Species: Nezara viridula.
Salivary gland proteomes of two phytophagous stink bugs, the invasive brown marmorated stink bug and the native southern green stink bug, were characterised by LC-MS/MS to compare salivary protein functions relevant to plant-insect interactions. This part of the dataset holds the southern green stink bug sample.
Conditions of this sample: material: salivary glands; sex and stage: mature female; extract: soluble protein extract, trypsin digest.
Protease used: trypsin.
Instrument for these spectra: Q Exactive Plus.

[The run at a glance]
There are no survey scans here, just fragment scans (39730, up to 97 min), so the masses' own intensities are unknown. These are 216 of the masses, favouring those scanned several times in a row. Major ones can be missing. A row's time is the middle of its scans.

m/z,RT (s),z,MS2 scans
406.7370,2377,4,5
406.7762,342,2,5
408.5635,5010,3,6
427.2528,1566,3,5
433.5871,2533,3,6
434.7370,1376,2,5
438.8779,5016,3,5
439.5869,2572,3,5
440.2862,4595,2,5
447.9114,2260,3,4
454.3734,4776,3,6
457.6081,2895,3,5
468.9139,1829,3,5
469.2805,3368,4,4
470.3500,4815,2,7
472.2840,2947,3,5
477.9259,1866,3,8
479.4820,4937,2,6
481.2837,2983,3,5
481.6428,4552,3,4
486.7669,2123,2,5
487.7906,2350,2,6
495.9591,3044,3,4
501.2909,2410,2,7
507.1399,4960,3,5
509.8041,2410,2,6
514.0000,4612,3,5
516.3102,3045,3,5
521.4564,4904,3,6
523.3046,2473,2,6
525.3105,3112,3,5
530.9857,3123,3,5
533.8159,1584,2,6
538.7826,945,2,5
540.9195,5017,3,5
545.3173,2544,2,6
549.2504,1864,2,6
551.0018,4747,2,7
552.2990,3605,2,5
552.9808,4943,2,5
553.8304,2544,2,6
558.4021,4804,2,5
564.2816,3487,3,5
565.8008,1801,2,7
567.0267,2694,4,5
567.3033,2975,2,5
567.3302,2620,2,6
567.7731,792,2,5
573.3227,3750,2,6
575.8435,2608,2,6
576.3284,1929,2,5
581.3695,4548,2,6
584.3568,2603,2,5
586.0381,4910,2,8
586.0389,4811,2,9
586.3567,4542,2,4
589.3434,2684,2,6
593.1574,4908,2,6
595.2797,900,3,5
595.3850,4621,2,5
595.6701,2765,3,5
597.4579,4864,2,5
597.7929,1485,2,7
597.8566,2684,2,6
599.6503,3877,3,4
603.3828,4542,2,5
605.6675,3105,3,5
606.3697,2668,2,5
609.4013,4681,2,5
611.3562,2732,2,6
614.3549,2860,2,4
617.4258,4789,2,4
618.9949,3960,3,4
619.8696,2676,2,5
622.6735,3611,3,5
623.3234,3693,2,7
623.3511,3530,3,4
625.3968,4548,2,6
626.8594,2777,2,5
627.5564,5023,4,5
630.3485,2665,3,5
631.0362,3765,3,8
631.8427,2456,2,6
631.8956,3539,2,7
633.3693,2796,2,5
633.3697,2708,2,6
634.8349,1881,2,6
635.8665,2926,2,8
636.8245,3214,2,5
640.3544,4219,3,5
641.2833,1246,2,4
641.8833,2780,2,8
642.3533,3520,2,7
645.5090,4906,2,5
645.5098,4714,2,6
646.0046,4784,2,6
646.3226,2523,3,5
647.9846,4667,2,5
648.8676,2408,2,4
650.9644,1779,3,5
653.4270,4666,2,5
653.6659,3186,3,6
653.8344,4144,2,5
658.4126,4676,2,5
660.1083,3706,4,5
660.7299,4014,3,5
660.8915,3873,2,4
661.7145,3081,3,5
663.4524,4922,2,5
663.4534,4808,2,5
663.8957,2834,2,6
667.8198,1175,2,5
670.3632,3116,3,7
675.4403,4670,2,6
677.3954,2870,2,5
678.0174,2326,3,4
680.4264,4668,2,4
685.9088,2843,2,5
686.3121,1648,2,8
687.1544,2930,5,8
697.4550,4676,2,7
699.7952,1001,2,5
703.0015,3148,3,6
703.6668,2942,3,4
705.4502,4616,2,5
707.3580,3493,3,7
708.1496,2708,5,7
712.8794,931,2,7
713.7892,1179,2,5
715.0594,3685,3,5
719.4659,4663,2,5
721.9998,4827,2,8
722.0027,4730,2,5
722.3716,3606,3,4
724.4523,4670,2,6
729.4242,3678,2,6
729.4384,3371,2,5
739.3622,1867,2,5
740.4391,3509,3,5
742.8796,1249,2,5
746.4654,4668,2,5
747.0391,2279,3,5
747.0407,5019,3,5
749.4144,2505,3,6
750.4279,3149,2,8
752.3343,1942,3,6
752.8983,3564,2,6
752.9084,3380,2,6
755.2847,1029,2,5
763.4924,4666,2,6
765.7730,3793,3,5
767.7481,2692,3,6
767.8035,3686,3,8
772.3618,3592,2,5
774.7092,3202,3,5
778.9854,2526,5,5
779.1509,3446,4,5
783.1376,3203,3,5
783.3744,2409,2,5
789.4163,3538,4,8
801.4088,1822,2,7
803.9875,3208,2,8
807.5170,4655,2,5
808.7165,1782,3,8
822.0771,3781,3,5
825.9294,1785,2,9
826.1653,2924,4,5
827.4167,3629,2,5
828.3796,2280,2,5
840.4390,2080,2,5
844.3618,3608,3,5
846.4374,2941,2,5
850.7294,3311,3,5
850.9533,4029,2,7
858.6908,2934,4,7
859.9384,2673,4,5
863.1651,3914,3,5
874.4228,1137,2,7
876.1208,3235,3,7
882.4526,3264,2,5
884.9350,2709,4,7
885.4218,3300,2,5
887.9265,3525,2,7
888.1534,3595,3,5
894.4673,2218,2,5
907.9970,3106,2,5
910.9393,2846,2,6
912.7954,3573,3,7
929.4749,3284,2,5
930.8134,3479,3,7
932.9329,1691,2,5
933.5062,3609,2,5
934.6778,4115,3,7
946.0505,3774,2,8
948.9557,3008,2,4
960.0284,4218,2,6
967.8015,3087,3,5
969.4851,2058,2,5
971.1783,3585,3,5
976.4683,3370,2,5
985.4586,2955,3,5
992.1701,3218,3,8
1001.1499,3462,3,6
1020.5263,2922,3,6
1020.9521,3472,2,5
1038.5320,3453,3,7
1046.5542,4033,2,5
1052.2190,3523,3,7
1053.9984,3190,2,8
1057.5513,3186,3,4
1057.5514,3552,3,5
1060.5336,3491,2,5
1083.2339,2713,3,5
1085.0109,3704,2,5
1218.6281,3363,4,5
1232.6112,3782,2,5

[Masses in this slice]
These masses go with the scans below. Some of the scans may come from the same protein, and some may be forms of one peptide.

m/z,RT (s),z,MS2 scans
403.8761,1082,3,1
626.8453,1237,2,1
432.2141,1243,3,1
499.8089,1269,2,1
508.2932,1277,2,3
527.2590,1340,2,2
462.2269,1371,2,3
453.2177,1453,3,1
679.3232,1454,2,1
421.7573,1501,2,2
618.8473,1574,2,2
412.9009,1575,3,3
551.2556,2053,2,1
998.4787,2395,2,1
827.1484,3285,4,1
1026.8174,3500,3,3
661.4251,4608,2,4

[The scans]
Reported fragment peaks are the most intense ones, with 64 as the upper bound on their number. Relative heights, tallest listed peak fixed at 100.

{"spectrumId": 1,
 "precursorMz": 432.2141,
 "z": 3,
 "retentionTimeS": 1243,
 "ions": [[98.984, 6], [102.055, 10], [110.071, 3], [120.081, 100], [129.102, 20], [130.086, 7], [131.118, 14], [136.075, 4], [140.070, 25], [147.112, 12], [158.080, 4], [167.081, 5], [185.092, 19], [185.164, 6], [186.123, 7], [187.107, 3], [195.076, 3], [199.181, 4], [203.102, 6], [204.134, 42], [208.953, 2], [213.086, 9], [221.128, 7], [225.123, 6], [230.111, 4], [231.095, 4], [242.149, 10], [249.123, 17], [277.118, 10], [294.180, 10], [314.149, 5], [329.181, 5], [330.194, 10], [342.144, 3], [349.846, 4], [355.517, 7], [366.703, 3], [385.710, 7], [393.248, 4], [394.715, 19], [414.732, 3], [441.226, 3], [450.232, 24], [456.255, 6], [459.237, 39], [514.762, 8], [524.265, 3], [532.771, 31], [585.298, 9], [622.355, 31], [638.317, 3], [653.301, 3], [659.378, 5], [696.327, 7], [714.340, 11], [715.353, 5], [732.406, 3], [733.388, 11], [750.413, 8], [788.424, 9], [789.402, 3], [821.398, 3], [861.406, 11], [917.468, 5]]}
Explained peaks:
m/z 102.055: a1
m/z 120.081: immonium F
m/z 129.102: y1-H2O
m/z 130.086: y1-NH3
m/z 147.112: y1
m/z 186.123: y2-H2O
m/z 187.107: y2-NH3
m/z 203.102: a2
m/z 204.134: y2
m/z 213.086: b2-H2O
m/z 221.128: int TF-CO
m/z 231.095: b2
m/z 249.123: int TF
m/z 277.118: int FE
m/z 330.194: y6 2+
m/z 355.517: y9 3+
m/z 385.710: y7-H2O 2+
m/z 394.715: y7 2+
m/z 450.232: y8-H2O 2+
m/z 456.255: int LRAD
m/z 459.237: y8 2+
m/z 532.771: y9 2+
m/z 659.378: y6
m/z 788.424: y7
m/z 917.468: y8
Best hit: ETFEELRADGK
P(correct): 0.99
Could also be: nothing close
Source protein: Large ribosomal subunit protein uL16 (NEZAVI_LOCUS8730, A0A9P0HCE5)

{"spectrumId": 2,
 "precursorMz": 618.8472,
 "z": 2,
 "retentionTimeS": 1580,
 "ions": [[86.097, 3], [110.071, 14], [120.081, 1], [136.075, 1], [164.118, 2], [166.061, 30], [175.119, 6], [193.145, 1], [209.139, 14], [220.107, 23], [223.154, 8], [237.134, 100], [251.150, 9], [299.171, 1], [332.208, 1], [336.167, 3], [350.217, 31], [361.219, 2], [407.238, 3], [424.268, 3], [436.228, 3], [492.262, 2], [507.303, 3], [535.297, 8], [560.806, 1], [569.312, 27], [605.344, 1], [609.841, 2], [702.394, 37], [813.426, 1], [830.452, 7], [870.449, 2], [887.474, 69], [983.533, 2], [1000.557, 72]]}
Explained peaks:
m/z 86.097: immonium L/I
m/z 110.071: immonium H
m/z 175.119: y1
m/z 209.139: a2
m/z 223.154: int HI-CO
m/z 237.134: b2
m/z 251.150: int HI
m/z 299.171: int IGQ
m/z 332.208: b3-H2O
m/z 350.217: b3
m/z 361.219: y3
m/z 407.238: b4
m/z 436.228: int HIGQ
m/z 492.262: y4
m/z 507.303: a5
m/z 535.297: b5
m/z 569.312: y10 2+
m/z 605.344: y5
m/z 609.841: prec-H2O 2+
m/z 702.394: y6
m/z 813.426: y7-NH3
m/z 830.452: y7
m/z 870.449: y8-NH3
m/z 887.474: y8
m/z 983.533: y9-NH3
m/z 1000.557: y9
Best hit: VHIGQPIMSVR
P(correct): 0.99
Could also be: nothing close
Source protein: Large ribosomal subunit protein uL16 (NEZAVI_LOCUS8730, A0A9P0HCE5)

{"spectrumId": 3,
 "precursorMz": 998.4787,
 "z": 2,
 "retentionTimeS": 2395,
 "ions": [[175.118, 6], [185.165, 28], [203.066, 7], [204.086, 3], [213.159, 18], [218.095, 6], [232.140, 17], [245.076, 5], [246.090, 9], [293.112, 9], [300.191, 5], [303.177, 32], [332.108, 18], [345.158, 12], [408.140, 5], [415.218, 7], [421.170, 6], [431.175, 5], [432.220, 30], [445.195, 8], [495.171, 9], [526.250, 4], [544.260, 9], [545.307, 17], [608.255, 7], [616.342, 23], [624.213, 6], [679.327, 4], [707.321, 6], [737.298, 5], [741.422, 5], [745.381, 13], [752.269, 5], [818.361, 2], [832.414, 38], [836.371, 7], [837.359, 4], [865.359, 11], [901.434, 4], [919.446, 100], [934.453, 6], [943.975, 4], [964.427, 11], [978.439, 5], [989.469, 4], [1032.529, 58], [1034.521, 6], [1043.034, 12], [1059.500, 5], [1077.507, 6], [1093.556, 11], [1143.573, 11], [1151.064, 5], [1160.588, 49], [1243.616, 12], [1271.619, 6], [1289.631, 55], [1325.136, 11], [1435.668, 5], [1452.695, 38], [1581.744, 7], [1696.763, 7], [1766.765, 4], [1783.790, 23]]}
Explained peaks:
m/z 175.118: y1
m/z 185.165: a2
m/z 203.066: int SD
m/z 213.159: b2
m/z 232.140: y2
m/z 245.076: int DE
m/z 293.112: int EY
m/z 300.191: b3
m/z 303.177: y3
m/z 332.108: int SDE
m/z 408.140: int DEY
m/z 415.218: b4
m/z 421.170: int YEQ
m/z 431.175: int VSDE
m/z 432.220: y4
m/z 495.171: int SDEY
m/z 526.250: b5-H2O
m/z 544.260: b5
m/z 545.307: y5
m/z 616.342: y6
m/z 679.327: a6
m/z 707.321: b6
m/z 745.381: y7
m/z 818.361: b7-H2O
m/z 832.414: y8
m/z 836.371: b7
m/z 901.434: y9-H2O
m/z 919.446: y9
m/z 964.427: b8
m/z 989.469: prec-H2O 2+
m/z 1032.529: y10
m/z 1059.500: b9-H2O
m/z 1077.507: b9
m/z 1160.588: y11
m/z 1271.619: y12-H2O
m/z 1289.631: y12
m/z 1435.668: y13-NH3
m/z 1452.695: y13
m/z 1581.744: y14
m/z 1696.763: y15
m/z 1766.765: y16-NH3
m/z 1783.790: y16
Best hit: LVSDEYEQLSSEALEAGR
P(correct): 0.99
Could also be: nothing close
Source protein: Large ribosomal subunit protein uL16 (NEZAVI_LOCUS8730, A0A9P0HCE5)

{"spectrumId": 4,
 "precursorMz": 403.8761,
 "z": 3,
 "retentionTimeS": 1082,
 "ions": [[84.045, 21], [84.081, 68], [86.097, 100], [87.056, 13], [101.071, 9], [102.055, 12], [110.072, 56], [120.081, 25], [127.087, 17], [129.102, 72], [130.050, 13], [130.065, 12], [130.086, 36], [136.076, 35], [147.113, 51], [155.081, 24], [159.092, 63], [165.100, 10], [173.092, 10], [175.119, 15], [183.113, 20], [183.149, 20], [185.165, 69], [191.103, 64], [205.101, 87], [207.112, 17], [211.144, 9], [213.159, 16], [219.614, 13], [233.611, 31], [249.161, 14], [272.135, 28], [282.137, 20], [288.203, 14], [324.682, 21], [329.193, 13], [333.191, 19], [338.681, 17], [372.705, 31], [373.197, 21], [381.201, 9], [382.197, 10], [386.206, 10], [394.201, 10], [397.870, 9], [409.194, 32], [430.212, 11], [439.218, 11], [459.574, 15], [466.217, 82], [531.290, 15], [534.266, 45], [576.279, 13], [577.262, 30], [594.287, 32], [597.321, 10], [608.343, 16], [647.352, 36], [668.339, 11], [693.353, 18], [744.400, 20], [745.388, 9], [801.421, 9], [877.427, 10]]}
Explained peaks:
m/z 84.081: immonium K-NH3
m/z 86.097: immonium L/I
m/z 87.056: immonium N
m/z 110.072: immonium H
m/z 127.087: int GP-CO
m/z 129.102: y1-H2O
m/z 130.086: y1-NH3
m/z 147.113: y1
m/z 155.081: int GP
m/z 159.092: immonium W
m/z 183.149: int PL-CO
m/z 205.101: b3 2+
m/z 211.144: int PL
m/z 233.611: b4 2+
m/z 272.135: b2
m/z 282.137: b5 2+
m/z 333.191: y2
m/z 338.681: b6 2+
m/z 372.705: y6 2+
m/z 381.201: a3
m/z 382.197: b7 2+
m/z 397.870: prec-H2O 3+
m/z 409.194: b3
m/z 430.212: y3-NH3
m/z 439.218: b8 2+
m/z 466.217: b4
m/z 534.266: y4
m/z 647.352: y5
m/z 744.400: y6
m/z 801.421: y7
m/z 877.427: b8
Best hit: RDHGPLSNWK
P(correct): 0.99
Could also be: nothing close
Source protein: Large ribosomal subunit protein uL16 (NEZAVI_LOCUS8730, A0A9P0HCE5)

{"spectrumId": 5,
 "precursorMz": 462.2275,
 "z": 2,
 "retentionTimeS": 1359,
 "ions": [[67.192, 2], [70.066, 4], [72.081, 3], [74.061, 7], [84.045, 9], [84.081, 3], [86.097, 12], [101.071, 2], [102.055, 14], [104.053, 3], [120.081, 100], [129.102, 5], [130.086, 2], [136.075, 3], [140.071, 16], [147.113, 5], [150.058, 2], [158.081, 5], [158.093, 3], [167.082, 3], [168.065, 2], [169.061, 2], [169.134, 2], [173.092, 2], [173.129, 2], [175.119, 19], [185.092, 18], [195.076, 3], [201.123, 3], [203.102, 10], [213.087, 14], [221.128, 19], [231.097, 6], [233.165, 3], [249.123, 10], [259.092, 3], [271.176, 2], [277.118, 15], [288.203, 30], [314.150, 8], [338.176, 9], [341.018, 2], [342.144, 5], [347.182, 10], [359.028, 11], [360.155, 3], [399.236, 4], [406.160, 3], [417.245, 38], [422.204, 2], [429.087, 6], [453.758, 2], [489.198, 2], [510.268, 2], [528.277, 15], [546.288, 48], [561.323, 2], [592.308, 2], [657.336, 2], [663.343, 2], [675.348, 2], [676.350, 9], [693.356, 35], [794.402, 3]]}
Against scan 1, the neutral mass is about 371.18 Da lighter. Shared peaks include scan 1's b2. Shifted by that mass, divided by the ion's charge: scan 1's y6 to 288.203 (y2 here), y7 to 417.245 (y3 here), y8 to 546.288 (y4 here), y9 2+ to 347.182 (y5 2+ here).
Explained peaks:
m/z 74.061: immonium T
m/z 84.045: immonium E-H2O
m/z 86.097: immonium L/I
m/z 102.055: a1
m/z 120.081: immonium F
m/z 158.093: y1-NH3
m/z 175.119: y1
m/z 203.102: a2
m/z 213.087: b2-H2O
m/z 221.128: int TF-CO
m/z 231.097: b2
m/z 249.123: int TF
m/z 259.092: int EE
m/z 271.176: y2-NH3
m/z 277.118: int FE
m/z 288.203: y2
m/z 338.176: y5-H2O 2+
m/z 347.182: y5 2+
m/z 360.155: b3-H2O
m/z 399.236: y3-H2O
m/z 406.160: int FEE
m/z 417.245: y3
m/z 489.198: b4-H2O
m/z 528.277: y4-H2O
m/z 546.288: y4
m/z 675.348: y5-H2O
m/z 693.356: y5
m/z 794.402: y6
Best hit: ETFEELR
P(correct): 0.99
Could also be: nothing close
Source protein: Large ribosomal subunit protein uL16 (NEZAVI_LOCUS8730, A0A9P0HCE5)

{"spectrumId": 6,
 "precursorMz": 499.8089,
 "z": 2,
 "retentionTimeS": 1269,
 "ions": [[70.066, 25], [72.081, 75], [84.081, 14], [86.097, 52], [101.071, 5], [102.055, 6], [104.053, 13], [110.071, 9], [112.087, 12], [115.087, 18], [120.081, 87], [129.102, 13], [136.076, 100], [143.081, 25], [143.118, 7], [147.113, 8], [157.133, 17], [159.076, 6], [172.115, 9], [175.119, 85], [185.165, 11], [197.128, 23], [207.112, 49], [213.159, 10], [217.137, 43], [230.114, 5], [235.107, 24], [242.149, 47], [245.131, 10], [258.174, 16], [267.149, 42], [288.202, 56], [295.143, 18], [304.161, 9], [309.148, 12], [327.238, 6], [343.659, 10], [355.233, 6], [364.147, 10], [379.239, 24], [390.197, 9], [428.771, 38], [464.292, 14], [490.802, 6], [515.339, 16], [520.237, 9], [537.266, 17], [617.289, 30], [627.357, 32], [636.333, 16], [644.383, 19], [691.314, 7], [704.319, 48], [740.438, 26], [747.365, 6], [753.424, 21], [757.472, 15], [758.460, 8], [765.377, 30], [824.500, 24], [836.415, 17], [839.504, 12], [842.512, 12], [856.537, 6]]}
Explained peaks:
m/z 72.081: immonium V
m/z 86.097: immonium L/I
m/z 102.055: immonium E
m/z 112.087: immonium R-NH3
m/z 115.087: a2
m/z 143.081: b2
m/z 175.119: y1
m/z 242.149: b3
m/z 258.174: y4 2+
m/z 327.238: a4
m/z 355.233: b4
m/z 379.239: y6 2+
m/z 428.771: y7 2+
m/z 464.292: y8 2+
m/z 490.802: prec-H2O 2+
m/z 515.339: y4
m/z 627.357: y5-NH3
m/z 644.383: y5
m/z 740.438: y6-NH3
m/z 757.472: y6
m/z 824.500: b8
m/z 839.504: y7-NH3
m/z 856.537: y7
Best hit: AAVIEALRR
P(correct): 0.99
Could also be: nothing close
Source protein: Large ribosomal subunit protein uL16 (NEZAVI_LOCUS8730, A0A9P0HCE5)

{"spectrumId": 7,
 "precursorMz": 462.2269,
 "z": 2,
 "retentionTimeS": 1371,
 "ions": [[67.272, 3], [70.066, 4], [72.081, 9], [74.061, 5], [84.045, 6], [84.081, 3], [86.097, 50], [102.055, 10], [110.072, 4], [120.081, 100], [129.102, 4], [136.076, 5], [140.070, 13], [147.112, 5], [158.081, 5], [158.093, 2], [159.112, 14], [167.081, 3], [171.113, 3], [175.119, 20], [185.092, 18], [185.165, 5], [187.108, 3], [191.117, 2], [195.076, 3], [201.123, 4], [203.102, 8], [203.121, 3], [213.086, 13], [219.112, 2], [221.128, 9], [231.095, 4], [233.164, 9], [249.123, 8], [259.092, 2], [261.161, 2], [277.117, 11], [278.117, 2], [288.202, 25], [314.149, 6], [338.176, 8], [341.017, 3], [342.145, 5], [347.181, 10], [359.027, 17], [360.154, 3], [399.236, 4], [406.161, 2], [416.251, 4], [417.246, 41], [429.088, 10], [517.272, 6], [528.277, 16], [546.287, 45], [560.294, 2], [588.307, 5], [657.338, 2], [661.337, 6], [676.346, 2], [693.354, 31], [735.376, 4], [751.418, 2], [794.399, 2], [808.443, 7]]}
The same precursor as scan 5 and at about the same time. The peaks in common include scan 5's b2, y1, y2, y3, y4, y5, y5 2+ and y6.
Explained peaks:
m/z 74.061: immonium T
m/z 84.045: immonium E-H2O
m/z 86.097: immonium L/I
m/z 102.055: a1
m/z 120.081: immonium F
m/z 158.093: y1-NH3
m/z 175.119: y1
m/z 203.102: a2
m/z 213.086: b2-H2O
m/z 221.128: int TF-CO
m/z 231.095: b2
m/z 249.123: int TF
m/z 259.092: int EE
m/z 277.117: int FE
m/z 288.202: y2
m/z 338.176: y5-H2O 2+
m/z 347.181: y5 2+
m/z 360.154: b3-H2O
m/z 399.236: y3-H2O
m/z 406.161: int FEE
m/z 417.246: y3
m/z 528.277: y4-H2O
m/z 546.287: y4
m/z 693.354: y5
m/z 794.399: y6
Best hit: ETFEELR
P(correct): 0.99
Could also be: nothing close
Source protein: Large ribosomal subunit protein uL16 (NEZAVI_LOCUS8730, A0A9P0HCE5)

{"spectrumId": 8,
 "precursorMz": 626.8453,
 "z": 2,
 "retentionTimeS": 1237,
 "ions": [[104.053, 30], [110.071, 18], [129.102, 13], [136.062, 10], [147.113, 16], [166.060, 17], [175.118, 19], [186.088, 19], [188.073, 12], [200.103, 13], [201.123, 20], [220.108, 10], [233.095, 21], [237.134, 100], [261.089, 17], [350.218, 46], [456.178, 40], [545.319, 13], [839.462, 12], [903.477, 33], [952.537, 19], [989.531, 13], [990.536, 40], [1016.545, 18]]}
Relative to scan 2, the neutral mass is about 16.00 Da heavier. Recurring here: scan 2's b2, b3 and y1. Shifted by that mass: that scan's y8 to 903.477, y9 to 1016.545.
Explained peaks:
m/z 104.053: immonium M
m/z 110.071: immonium H
m/z 175.118: y1
m/z 186.088: int GQ
m/z 237.134: b2
m/z 350.218: b3
m/z 903.477: y8
m/z 1016.545: y9
Best hit: VHIGQPIM[Oxidation]SVR
P(correct): 0.90
Could also be: nothing close
Source protein: Large ribosomal subunit protein uL16 (NEZAVI_LOCUS8730, A0A9P0HCE5)

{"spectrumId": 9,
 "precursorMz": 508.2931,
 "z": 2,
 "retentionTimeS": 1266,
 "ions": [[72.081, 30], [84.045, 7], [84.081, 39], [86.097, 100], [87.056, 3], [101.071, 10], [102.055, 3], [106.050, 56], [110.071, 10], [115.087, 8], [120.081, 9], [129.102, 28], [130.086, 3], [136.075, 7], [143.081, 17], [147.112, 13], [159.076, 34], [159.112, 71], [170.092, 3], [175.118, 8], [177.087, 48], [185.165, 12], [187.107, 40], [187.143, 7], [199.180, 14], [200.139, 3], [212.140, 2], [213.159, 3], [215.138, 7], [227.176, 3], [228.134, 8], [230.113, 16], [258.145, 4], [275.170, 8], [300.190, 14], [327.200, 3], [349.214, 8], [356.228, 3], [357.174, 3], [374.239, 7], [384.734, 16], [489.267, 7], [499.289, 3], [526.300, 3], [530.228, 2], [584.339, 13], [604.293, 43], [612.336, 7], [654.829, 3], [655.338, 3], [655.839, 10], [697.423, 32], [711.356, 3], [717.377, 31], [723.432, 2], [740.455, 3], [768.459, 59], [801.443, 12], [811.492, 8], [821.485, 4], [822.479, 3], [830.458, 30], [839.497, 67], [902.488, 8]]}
Explained peaks:
m/z 72.081: immonium V
m/z 84.045: immonium E-H2O
m/z 84.081: immonium K-NH3
m/z 86.097: immonium L/I
m/z 101.071: immonium Q
m/z 102.055: immonium E
m/z 106.050: y1
m/z 115.087: int AA-CO
m/z 143.081: int AA
m/z 159.076: y2-H2O
m/z 177.087: y2
m/z 200.139: int VQ-CO
m/z 228.134: int VQ
m/z 230.113: y3-H2O
m/z 327.200: int VQV
m/z 349.214: b6 2+
m/z 356.228: b3
m/z 357.174: int QVE
m/z 384.734: b7 2+
m/z 499.289: prec-H2O 2+
m/z 584.339: b5
m/z 697.423: b6
m/z 768.459: b7
m/z 821.485: b8-H2O
m/z 839.497: b8
Best hit: KVQVELAAAS
P(correct): 0.99
Could also be: nothing close
Source protein: Large ribosomal subunit protein uL16 (NEZAVI_LOCUS8730, A0A9P0HCE5)

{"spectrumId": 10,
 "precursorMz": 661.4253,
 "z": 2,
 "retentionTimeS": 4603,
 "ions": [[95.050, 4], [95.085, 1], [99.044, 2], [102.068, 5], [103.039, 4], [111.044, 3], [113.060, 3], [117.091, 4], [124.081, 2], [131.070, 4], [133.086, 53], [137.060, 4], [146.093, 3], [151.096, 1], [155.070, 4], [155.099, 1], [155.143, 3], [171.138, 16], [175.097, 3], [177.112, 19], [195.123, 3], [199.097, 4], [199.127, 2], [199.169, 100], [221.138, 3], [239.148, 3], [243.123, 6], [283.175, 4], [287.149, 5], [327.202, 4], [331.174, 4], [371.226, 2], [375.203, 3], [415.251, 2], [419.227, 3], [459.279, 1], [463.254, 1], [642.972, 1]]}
Explained peaks: none
Best hit: unknown

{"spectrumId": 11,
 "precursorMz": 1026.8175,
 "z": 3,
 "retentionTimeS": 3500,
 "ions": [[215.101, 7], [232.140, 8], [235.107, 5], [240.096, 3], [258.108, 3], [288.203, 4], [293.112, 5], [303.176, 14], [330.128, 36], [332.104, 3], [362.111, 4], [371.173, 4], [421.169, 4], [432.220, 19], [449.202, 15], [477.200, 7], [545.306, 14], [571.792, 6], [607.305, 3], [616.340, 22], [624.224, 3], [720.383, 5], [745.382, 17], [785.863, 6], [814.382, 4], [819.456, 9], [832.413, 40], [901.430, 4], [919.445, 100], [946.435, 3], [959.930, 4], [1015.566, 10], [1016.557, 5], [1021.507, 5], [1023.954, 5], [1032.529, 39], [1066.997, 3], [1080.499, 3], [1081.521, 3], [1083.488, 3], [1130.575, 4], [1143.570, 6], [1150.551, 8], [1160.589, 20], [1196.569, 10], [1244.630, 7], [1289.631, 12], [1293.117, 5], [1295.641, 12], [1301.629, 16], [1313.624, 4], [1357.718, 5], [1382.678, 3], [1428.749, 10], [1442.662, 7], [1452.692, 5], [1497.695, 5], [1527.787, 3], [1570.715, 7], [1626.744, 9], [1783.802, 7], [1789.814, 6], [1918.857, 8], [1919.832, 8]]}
Compared with scan 3, the neutral mass is about 1082.49 Da heavier. Recurring here: scan 3's y7, y8, y9, y10, y11, y12, y13 and y16. Shifted by that mass: scan 3's b2 to 1295.641 (b11 here), b3 to 1382.678 (b12 here), b4 to 1497.695 (b13 here), b5 to 1626.744 (b14 here), b6 to 1789.814 (b15 here).
Explained peaks:
m/z 215.101: b2
m/z 232.140: y2
m/z 240.096: int EQ-H2O
m/z 258.108: int EQ
m/z 293.112: int EY
m/z 303.176: y3
m/z 330.128: b3
m/z 371.173: int PLC[Carbamidomethyl]
m/z 421.169: int YEQ
m/z 432.220: y4
m/z 449.202: a4
m/z 477.200: b4
m/z 545.306: y5
m/z 571.792: y11-H2O 2+
m/z 607.305: int PLC[Carbamidomethyl]VH
m/z 616.340: y6
m/z 720.383: int PLC[Carbamidomethyl]VHL
m/z 745.382: y7
m/z 832.413: y8
m/z 901.430: y9-H2O
m/z 919.445: y9
m/z 946.435: b8
m/z 959.930: b16 2+
m/z 1023.954: b17 2+
m/z 1032.529: y10
m/z 1066.997: y19 2+
m/z 1080.499: b18 2+
m/z 1083.488: b9
m/z 1143.570: y11-NH3
m/z 1160.589: y11
m/z 1196.569: b10
m/z 1289.631: y12
m/z 1293.117: y23-NH3 2+
m/z 1295.641: b11
m/z 1301.629: y23 2+
m/z 1382.678: b12
m/z 1452.692: y13
m/z 1497.695: b13
m/z 1626.744: b14
m/z 1783.802: y16
m/z 1789.814: b15
m/z 1918.857: b16
Best hit: VDDFPLC[Carbamidomethyl]VHLVSDEYEQLSSEALEAGR
P(correct): 0.99
Could also be: nothing close
Source protein: Large ribosomal subunit protein uL16 (NEZAVI_LOCUS8730, A0A9P0HCE5)

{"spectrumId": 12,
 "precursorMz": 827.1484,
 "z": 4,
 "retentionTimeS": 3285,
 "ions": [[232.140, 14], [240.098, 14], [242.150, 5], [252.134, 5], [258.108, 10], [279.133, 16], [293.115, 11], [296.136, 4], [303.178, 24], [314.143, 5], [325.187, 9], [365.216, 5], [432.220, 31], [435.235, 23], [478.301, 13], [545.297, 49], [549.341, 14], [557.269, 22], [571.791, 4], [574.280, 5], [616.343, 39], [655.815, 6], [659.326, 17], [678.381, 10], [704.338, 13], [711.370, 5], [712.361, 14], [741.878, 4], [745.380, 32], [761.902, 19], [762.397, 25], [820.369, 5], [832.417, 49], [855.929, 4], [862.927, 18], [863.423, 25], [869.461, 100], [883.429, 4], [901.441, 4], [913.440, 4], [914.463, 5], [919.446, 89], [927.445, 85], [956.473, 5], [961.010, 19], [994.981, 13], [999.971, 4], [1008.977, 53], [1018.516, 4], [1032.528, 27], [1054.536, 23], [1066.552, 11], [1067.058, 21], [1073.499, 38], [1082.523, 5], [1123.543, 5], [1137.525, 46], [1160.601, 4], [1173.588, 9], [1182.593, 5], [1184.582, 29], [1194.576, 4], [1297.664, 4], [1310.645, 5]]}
Relative to scan 11, the neutral mass is about 227.13 Da heavier. Shared peaks include scan 11's y4, y5, y6, y7, y8, y9, y10 and y11. Shifted by that mass, divided by the ion's charge: scan 11's b3 to 557.269 (b5 here), b4 to 704.338 (b6 here), b8 to 1173.588 (b10 here), b9 to 1310.645 (b11 here), b16 2+ to 1073.499 (b18 2+ here).
Explained peaks:
m/z 232.140: y2
m/z 240.098: int EQ-H2O
m/z 242.150: int QL
m/z 258.108: int EQ
m/z 279.133: b5 2+
m/z 293.115: int EY
m/z 303.178: y3
m/z 432.220: y4
m/z 545.297: y5
m/z 557.269: b5
m/z 571.791: y11-H2O 2+
m/z 616.343: y6
m/z 655.815: b11 2+
m/z 704.338: b6
m/z 712.361: b12 2+
m/z 745.380: y7
m/z 761.902: b13 2+
m/z 762.397: b13 2+ isotope
m/z 832.417: y8
m/z 862.927: b15 2+
m/z 863.423: b15 2+ isotope
m/z 901.441: y9-H2O
m/z 914.463: b8
m/z 919.446: y9
m/z 927.445: b16 2+
m/z 999.971: b17-H2O 2+
m/z 1008.977: b17 2+
m/z 1032.528: y10
m/z 1073.499: b18 2+
m/z 1137.525: b19 2+
m/z 1160.601: y11
m/z 1173.588: b10
m/z 1310.645: b11
Best hit: ARVDDFPLC[Carbamidomethyl]VHLVSDEYEQLSSEALEAGR
P(correct): 0.99
Could also be: nothing close
Source protein: Large ribosomal subunit protein uL16 (NEZAVI_LOCUS8730, A0A9P0HCE5)
Likely also present: GPPILAEDYLDIQGQPINPWSR [z=3] - b3 252.134, b4 365.216, b5 478.301, b6 549.341, y5 659.326, b7 678.381, y7 869.461, b9 956.473, y9 1054.536, y10 1182.593, b11 1184.582, b12 1297.664

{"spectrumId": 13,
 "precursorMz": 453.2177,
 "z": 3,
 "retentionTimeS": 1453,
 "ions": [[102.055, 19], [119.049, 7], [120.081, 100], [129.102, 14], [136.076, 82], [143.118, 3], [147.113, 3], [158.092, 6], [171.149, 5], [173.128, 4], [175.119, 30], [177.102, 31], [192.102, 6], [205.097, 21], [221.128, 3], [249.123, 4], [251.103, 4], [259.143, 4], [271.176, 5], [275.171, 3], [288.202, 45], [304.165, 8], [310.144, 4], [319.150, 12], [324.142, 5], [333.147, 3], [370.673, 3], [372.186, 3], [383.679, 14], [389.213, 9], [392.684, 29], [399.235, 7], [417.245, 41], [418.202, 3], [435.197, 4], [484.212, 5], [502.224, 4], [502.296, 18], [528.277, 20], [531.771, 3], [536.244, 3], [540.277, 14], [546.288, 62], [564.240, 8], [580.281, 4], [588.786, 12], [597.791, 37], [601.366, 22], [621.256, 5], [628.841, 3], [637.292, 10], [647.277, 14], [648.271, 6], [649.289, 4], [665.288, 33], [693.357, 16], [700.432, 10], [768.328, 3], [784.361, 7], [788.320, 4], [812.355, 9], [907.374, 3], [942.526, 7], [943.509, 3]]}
Relative to scan 5, this peptide measures about 434.19 Da heavier. Shared peaks include that scan's y1, y2, y3, y4 and y5. Shifted by that mass: scan 5's b2 to 665.288 (b5 here).
Explained peaks:
m/z 102.055: immonium E
m/z 120.081: immonium F
m/z 136.076: immonium Y
m/z 158.092: y1-NH3
m/z 175.119: y1
m/z 221.128: int TF-CO
m/z 249.123: int TF
m/z 251.103: a2
m/z 271.176: y2-NH3
m/z 288.202: y2
m/z 324.142: b5-H2O 2+
m/z 333.147: b5 2+
m/z 399.235: y3-H2O
m/z 417.245: y3
m/z 435.197: b3
m/z 502.224: int DRET
m/z 528.277: y4-H2O
m/z 536.244: a4
m/z 540.277: y8 2+
m/z 546.288: y4
m/z 564.240: b4
m/z 588.786: y9-H2O 2+
m/z 597.791: y9 2+
m/z 637.292: a5
m/z 647.277: b5-H2O
m/z 665.288: b5
m/z 693.357: y5
m/z 784.361: a6
m/z 812.355: b6
Best hit: YDRETFEELR
P(correct): 0.99
Could also be: nothing close
Source protein: Large ribosomal subunit protein uL16 (NEZAVI_LOCUS8730, A0A9P0HCE5)

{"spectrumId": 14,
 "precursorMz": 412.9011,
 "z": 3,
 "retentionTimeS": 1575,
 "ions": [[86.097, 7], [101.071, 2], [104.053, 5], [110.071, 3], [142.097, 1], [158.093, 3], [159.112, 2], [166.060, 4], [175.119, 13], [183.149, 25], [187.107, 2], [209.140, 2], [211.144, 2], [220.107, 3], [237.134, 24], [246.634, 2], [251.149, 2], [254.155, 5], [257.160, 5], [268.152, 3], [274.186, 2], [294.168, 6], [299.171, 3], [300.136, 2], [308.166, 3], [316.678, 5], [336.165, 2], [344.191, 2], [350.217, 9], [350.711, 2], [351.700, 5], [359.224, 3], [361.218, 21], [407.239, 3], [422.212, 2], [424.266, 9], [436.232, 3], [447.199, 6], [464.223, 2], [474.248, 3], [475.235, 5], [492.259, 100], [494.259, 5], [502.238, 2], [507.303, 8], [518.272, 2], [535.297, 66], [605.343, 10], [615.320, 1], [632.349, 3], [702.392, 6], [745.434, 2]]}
Same neutral mass as scan 2, in a different charge state and at about the same time. Recurring here: scan 2's b3, b4, b5, y1, y3, y4, y5 and y6.
Explained peaks:
m/z 86.097: immonium L/I
m/z 101.071: immonium Q
m/z 104.053: immonium M
m/z 110.071: immonium H
m/z 158.093: y1-NH3
m/z 159.112: int SV-CO
m/z 175.119: y1
m/z 183.149: int PI-CO
m/z 187.107: int SV
m/z 209.140: a2
m/z 211.144: int PI
m/z 237.134: b2
m/z 246.634: y4 2+
m/z 251.149: int HI
m/z 257.160: y2-NH3
m/z 268.152: b5 2+
m/z 274.186: y2
m/z 294.168: y5-H2O 2+
m/z 299.171: int IGQ
m/z 308.166: b6-NH3 2+
m/z 316.678: b6 2+
m/z 344.191: y3-NH3
m/z 350.217: b3
m/z 351.700: y6 2+
m/z 361.218: y3
m/z 407.239: b4
m/z 436.232: int HIGQ
m/z 474.248: y4-H2O
m/z 475.235: y4-NH3
m/z 492.259: y4
m/z 507.303: a5
m/z 518.272: b5-NH3
m/z 535.297: b5
m/z 605.343: y5
m/z 615.320: b6-NH3
m/z 632.349: b6
m/z 702.392: y6
m/z 745.434: b7
Best hit: VHIGQPIMSVR
P(correct): 0.99
Could also be: nothing close
Source protein: Large ribosomal subunit protein uL16 (NEZAVI_LOCUS8730, A0A9P0HCE5)

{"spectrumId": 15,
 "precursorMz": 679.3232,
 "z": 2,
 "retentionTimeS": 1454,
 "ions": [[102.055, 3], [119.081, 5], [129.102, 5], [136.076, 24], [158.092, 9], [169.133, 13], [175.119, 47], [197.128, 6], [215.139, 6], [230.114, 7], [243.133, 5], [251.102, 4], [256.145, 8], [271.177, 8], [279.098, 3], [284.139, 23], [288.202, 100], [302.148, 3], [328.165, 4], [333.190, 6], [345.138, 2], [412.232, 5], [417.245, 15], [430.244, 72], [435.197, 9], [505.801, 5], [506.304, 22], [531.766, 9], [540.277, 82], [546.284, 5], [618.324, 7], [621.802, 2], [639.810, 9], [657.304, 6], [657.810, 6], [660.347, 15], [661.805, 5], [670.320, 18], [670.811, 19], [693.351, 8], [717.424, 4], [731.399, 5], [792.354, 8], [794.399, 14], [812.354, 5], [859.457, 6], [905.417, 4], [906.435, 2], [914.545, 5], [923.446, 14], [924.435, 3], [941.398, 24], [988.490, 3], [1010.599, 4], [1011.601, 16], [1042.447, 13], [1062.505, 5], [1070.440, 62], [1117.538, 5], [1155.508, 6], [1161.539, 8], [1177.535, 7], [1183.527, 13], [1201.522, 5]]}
The same neutral mass as scan 13, in a different charge state and at about the same time. Recurring here: scan 13's b3, b6, y1, y2, y3, y4, y5 and y8 2+.
Explained peaks:
m/z 102.055: immonium E
m/z 136.076: immonium Y
m/z 158.092: y1-NH3
m/z 175.119: y1
m/z 215.139: int EL-CO
m/z 243.133: int EL
m/z 251.102: a2
m/z 271.177: y2-NH3
m/z 279.098: b2
m/z 288.202: y2
m/z 417.245: y3
m/z 435.197: b3
m/z 531.766: y8-NH3 2+
m/z 540.277: y8 2+
m/z 546.284: y4
m/z 670.320: prec-H2O 2+
m/z 670.811: prec-NH3 2+
m/z 693.351: y5
m/z 794.399: y6
m/z 812.354: b6
m/z 923.446: y7
m/z 941.398: b7
m/z 1042.447: a8
m/z 1070.440: b8
m/z 1177.535: y9-NH3
m/z 1183.527: b9
Best hit: YDRETFEELR
P(correct): 0.99
Could also be: nothing close
Source protein: Large ribosomal subunit protein uL16 (NEZAVI_LOCUS8730, A0A9P0HCE5)

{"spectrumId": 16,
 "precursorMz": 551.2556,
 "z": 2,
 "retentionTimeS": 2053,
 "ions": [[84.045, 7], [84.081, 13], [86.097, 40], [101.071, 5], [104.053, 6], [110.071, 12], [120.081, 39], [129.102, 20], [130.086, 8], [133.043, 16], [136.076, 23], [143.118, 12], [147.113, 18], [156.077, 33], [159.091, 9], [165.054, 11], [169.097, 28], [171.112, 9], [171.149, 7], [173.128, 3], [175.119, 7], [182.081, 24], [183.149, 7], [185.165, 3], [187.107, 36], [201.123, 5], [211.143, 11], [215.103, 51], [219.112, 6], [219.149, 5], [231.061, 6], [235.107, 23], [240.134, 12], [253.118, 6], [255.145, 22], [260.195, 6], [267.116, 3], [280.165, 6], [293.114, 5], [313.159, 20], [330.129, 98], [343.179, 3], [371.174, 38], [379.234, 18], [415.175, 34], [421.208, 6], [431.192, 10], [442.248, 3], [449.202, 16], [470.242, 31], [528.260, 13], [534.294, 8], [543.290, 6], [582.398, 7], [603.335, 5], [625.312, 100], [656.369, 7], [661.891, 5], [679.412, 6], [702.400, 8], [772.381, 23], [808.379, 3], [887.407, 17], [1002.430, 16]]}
Relative to scan 11, this peptide measures about 1976.93 Da lighter. Shared peaks include that scan's b2 and b3. Moved by the same mass, divided by the ion's charge: scan 11's y23 2+ to 313.159 (y5 2+ here).
Explained peaks:
m/z 86.097: immonium L/I
m/z 110.071: immonium H
m/z 120.081: immonium F
m/z 133.043: immonium C(cam)
m/z 156.077: y1
m/z 183.149: int PL-CO
m/z 187.107: a2
m/z 211.143: int PL
m/z 215.103: b2
m/z 231.061: int DD
m/z 255.145: y2
m/z 313.159: y5 2+
m/z 330.129: b3
m/z 371.174: int PLC[Carbamidomethyl]
m/z 415.175: y3
m/z 470.242: int PLC[Carbamidomethyl]V
m/z 528.260: y4
m/z 625.312: y5
m/z 772.381: y6
m/z 887.407: y7
m/z 1002.430: y8
Best hit: VDDFPLC[Carbamidomethyl]VH
P(correct): 0.99
Could also be: nothing close
Source protein: Large ribosomal subunit protein uL16 (NEZAVI_LOCUS8730, A0A9P0HCE5)

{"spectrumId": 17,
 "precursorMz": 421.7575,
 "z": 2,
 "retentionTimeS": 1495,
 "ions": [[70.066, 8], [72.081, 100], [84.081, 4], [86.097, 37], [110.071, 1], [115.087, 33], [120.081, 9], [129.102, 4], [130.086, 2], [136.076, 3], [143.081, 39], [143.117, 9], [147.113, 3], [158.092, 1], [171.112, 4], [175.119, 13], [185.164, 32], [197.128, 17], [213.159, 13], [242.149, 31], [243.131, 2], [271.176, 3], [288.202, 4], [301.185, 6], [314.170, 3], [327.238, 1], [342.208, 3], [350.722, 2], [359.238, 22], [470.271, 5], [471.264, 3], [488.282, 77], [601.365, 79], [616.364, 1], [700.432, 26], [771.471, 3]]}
Compared with scan 6, the neutral mass is about 156.10 Da lighter. Shared peaks include that scan's b2, b3 and y1. Shifted by that mass, divided by the ion's charge: scan 6's y4 to 359.238 (y3 here), y5 to 488.282 (y4 here), y6 to 601.365 (y5 here), y6 2+ to 301.185 (y5 2+ here), y7 to 700.432 (y6 here).
Explained peaks:
m/z 72.081: immonium V
m/z 86.097: immonium L/I
m/z 115.087: a2
m/z 143.081: b2
m/z 143.117: int AV-CO
m/z 158.092: y1-NH3
m/z 171.112: int AV
m/z 175.119: y1
m/z 185.164: int VI-CO
m/z 213.159: int VI
m/z 242.149: b3
m/z 243.131: int IE
m/z 271.176: y2-NH3
m/z 288.202: y2
m/z 301.185: y5 2+
m/z 314.170: int IEA
m/z 350.722: y6 2+
m/z 359.238: y3
m/z 470.271: y4-H2O
m/z 488.282: y4
m/z 601.365: y5
m/z 700.432: y6
m/z 771.471: y7
Best hit: AAVIEALR
P(correct): 0.99
Could also be: nothing close
Source protein: Large ribosomal subunit protein uL16 (NEZAVI_LOCUS8730, A0A9P0HCE5)

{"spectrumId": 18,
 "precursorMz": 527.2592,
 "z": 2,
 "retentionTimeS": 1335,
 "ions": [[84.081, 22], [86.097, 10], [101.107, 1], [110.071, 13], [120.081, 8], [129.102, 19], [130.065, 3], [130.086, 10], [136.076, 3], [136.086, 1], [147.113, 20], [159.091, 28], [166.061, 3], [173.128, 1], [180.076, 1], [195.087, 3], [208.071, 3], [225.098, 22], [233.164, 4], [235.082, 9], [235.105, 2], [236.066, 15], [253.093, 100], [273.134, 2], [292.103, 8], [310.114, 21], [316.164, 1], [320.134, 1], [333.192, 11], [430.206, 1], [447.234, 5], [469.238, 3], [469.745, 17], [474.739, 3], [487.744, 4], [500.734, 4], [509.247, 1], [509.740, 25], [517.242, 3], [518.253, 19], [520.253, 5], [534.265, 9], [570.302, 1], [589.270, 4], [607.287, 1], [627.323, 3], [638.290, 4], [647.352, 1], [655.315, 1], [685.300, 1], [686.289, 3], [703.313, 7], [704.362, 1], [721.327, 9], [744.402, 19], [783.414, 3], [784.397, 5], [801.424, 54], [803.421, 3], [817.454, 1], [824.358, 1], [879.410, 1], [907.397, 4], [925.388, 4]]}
Relative to scan 4, the neutral mass is about 156.10 Da lighter. Shared peaks include that scan's y1, y2, y4, y5, y6 and y7. Shifted by that mass: scan 4's b3 to 253.093 (b2 here), b4 to 310.114 (b3 here), b8 to 721.327 (b7 here).
Explained peaks:
m/z 84.081: immonium K-NH3
m/z 86.097: immonium L/I
m/z 101.107: immonium K
m/z 110.071: immonium H
m/z 129.102: y1-H2O
m/z 130.086: y1-NH3
m/z 147.113: y1
m/z 159.091: immonium W
m/z 195.087: int HG
m/z 225.098: a2
m/z 235.082: b2-H2O
m/z 253.093: b2
m/z 292.103: b3-H2O
m/z 310.114: b3
m/z 316.164: y2-NH3
m/z 333.192: y2
m/z 430.206: y3-NH3
m/z 447.234: y3
m/z 469.745: y8 2+
m/z 517.242: y4-NH3
m/z 518.253: prec-H2O 2+
m/z 520.253: b5
m/z 534.265: y4
m/z 589.270: b6-H2O
m/z 607.287: b6
m/z 647.352: y5
m/z 703.313: b7-H2O
m/z 721.327: b7
m/z 744.402: y6
m/z 783.414: y7-H2O
m/z 784.397: y7-NH3
m/z 801.424: y7
m/z 879.410: a8
m/z 907.397: b8
Best hit: DHGPLSNWK
P(correct): 0.99
Could also be: nothing close
Source protein: Large ribosomal subunit protein uL16 (NEZAVI_LOCUS8730, A0A9P0HCE5)

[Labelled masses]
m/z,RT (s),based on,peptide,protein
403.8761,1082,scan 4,RDHGPLSNWK,Large ribosomal subunit protein uL16 (A0A9P0HCE5)
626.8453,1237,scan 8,VHIGQPIM[Oxidation]SVR,Large ribosomal subunit protein uL16 (A0A9P0HCE5)
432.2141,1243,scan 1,ETFEELRADGK,Large ribosomal subunit protein uL16 (A0A9P0HCE5)
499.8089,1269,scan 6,AAVIEALRR,Large ribosomal subunit protein uL16 (A0A9P0HCE5)
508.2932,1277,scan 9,KVQVELAAAS,Large ribosomal subunit protein uL16 (A0A9P0HCE5)
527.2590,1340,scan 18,DHGPLSNWK,Large ribosomal subunit protein uL16 (A0A9P0HCE5)
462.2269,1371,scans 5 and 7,ETFEELR,Large ribosomal subunit protein uL16 (A0A9P0HCE5)
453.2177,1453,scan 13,YDRETFEELR,Large ribosomal subunit protein uL16 (A0A9P0HCE5)
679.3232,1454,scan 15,YDRETFEELR,Large ribosomal subunit protein uL16 (A0A9P0HCE5)
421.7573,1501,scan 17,AAVIEALR,Large ribosomal subunit protein uL16 (A0A9P0HCE5)
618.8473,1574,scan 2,VHIGQPIMSVR,Large ribosomal subunit protein uL16 (A0A9P0HCE5)
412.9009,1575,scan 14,VHIGQPIMSVR,Large ribosomal subunit protein uL16 (A0A9P0HCE5)
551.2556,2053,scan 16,VDDFPLC[Carbamidomethyl]VH,Large ribosomal subunit protein uL16 (A0A9P0HCE5)
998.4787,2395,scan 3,LVSDEYEQLSSEALEAGR,Large ribosomal subunit protein uL16 (A0A9P0HCE5)
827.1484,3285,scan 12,ARVDDFPLC[Carbamidomethyl]VHLVSDEYEQLSSEALEAGR,Large ribosomal subunit protein uL16 (A0A9P0HCE5)
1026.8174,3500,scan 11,VDDFPLC[Carbamidomethyl]VHLVSDEYEQLSSEALEAGR,Large ribosomal subunit protein uL16 (A0A9P0HCE5)
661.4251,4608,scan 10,"likely a PEG-type polymer or detergent, in a series with steps of C2H4O",-

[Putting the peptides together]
- Scans 1, 2, 3, 4, 5, 6, 7, 8, 9, 11, 12, 13, 14, 15, 16, 17 and 18: 13 peptides of Large ribosomal subunit protein uL16 (NEZAVI_LOCUS8730, A0A9P0HCE5). These scans cover residues 41-69, 129-139, 146-154, 176-189 and 201-220 of its 220 residues.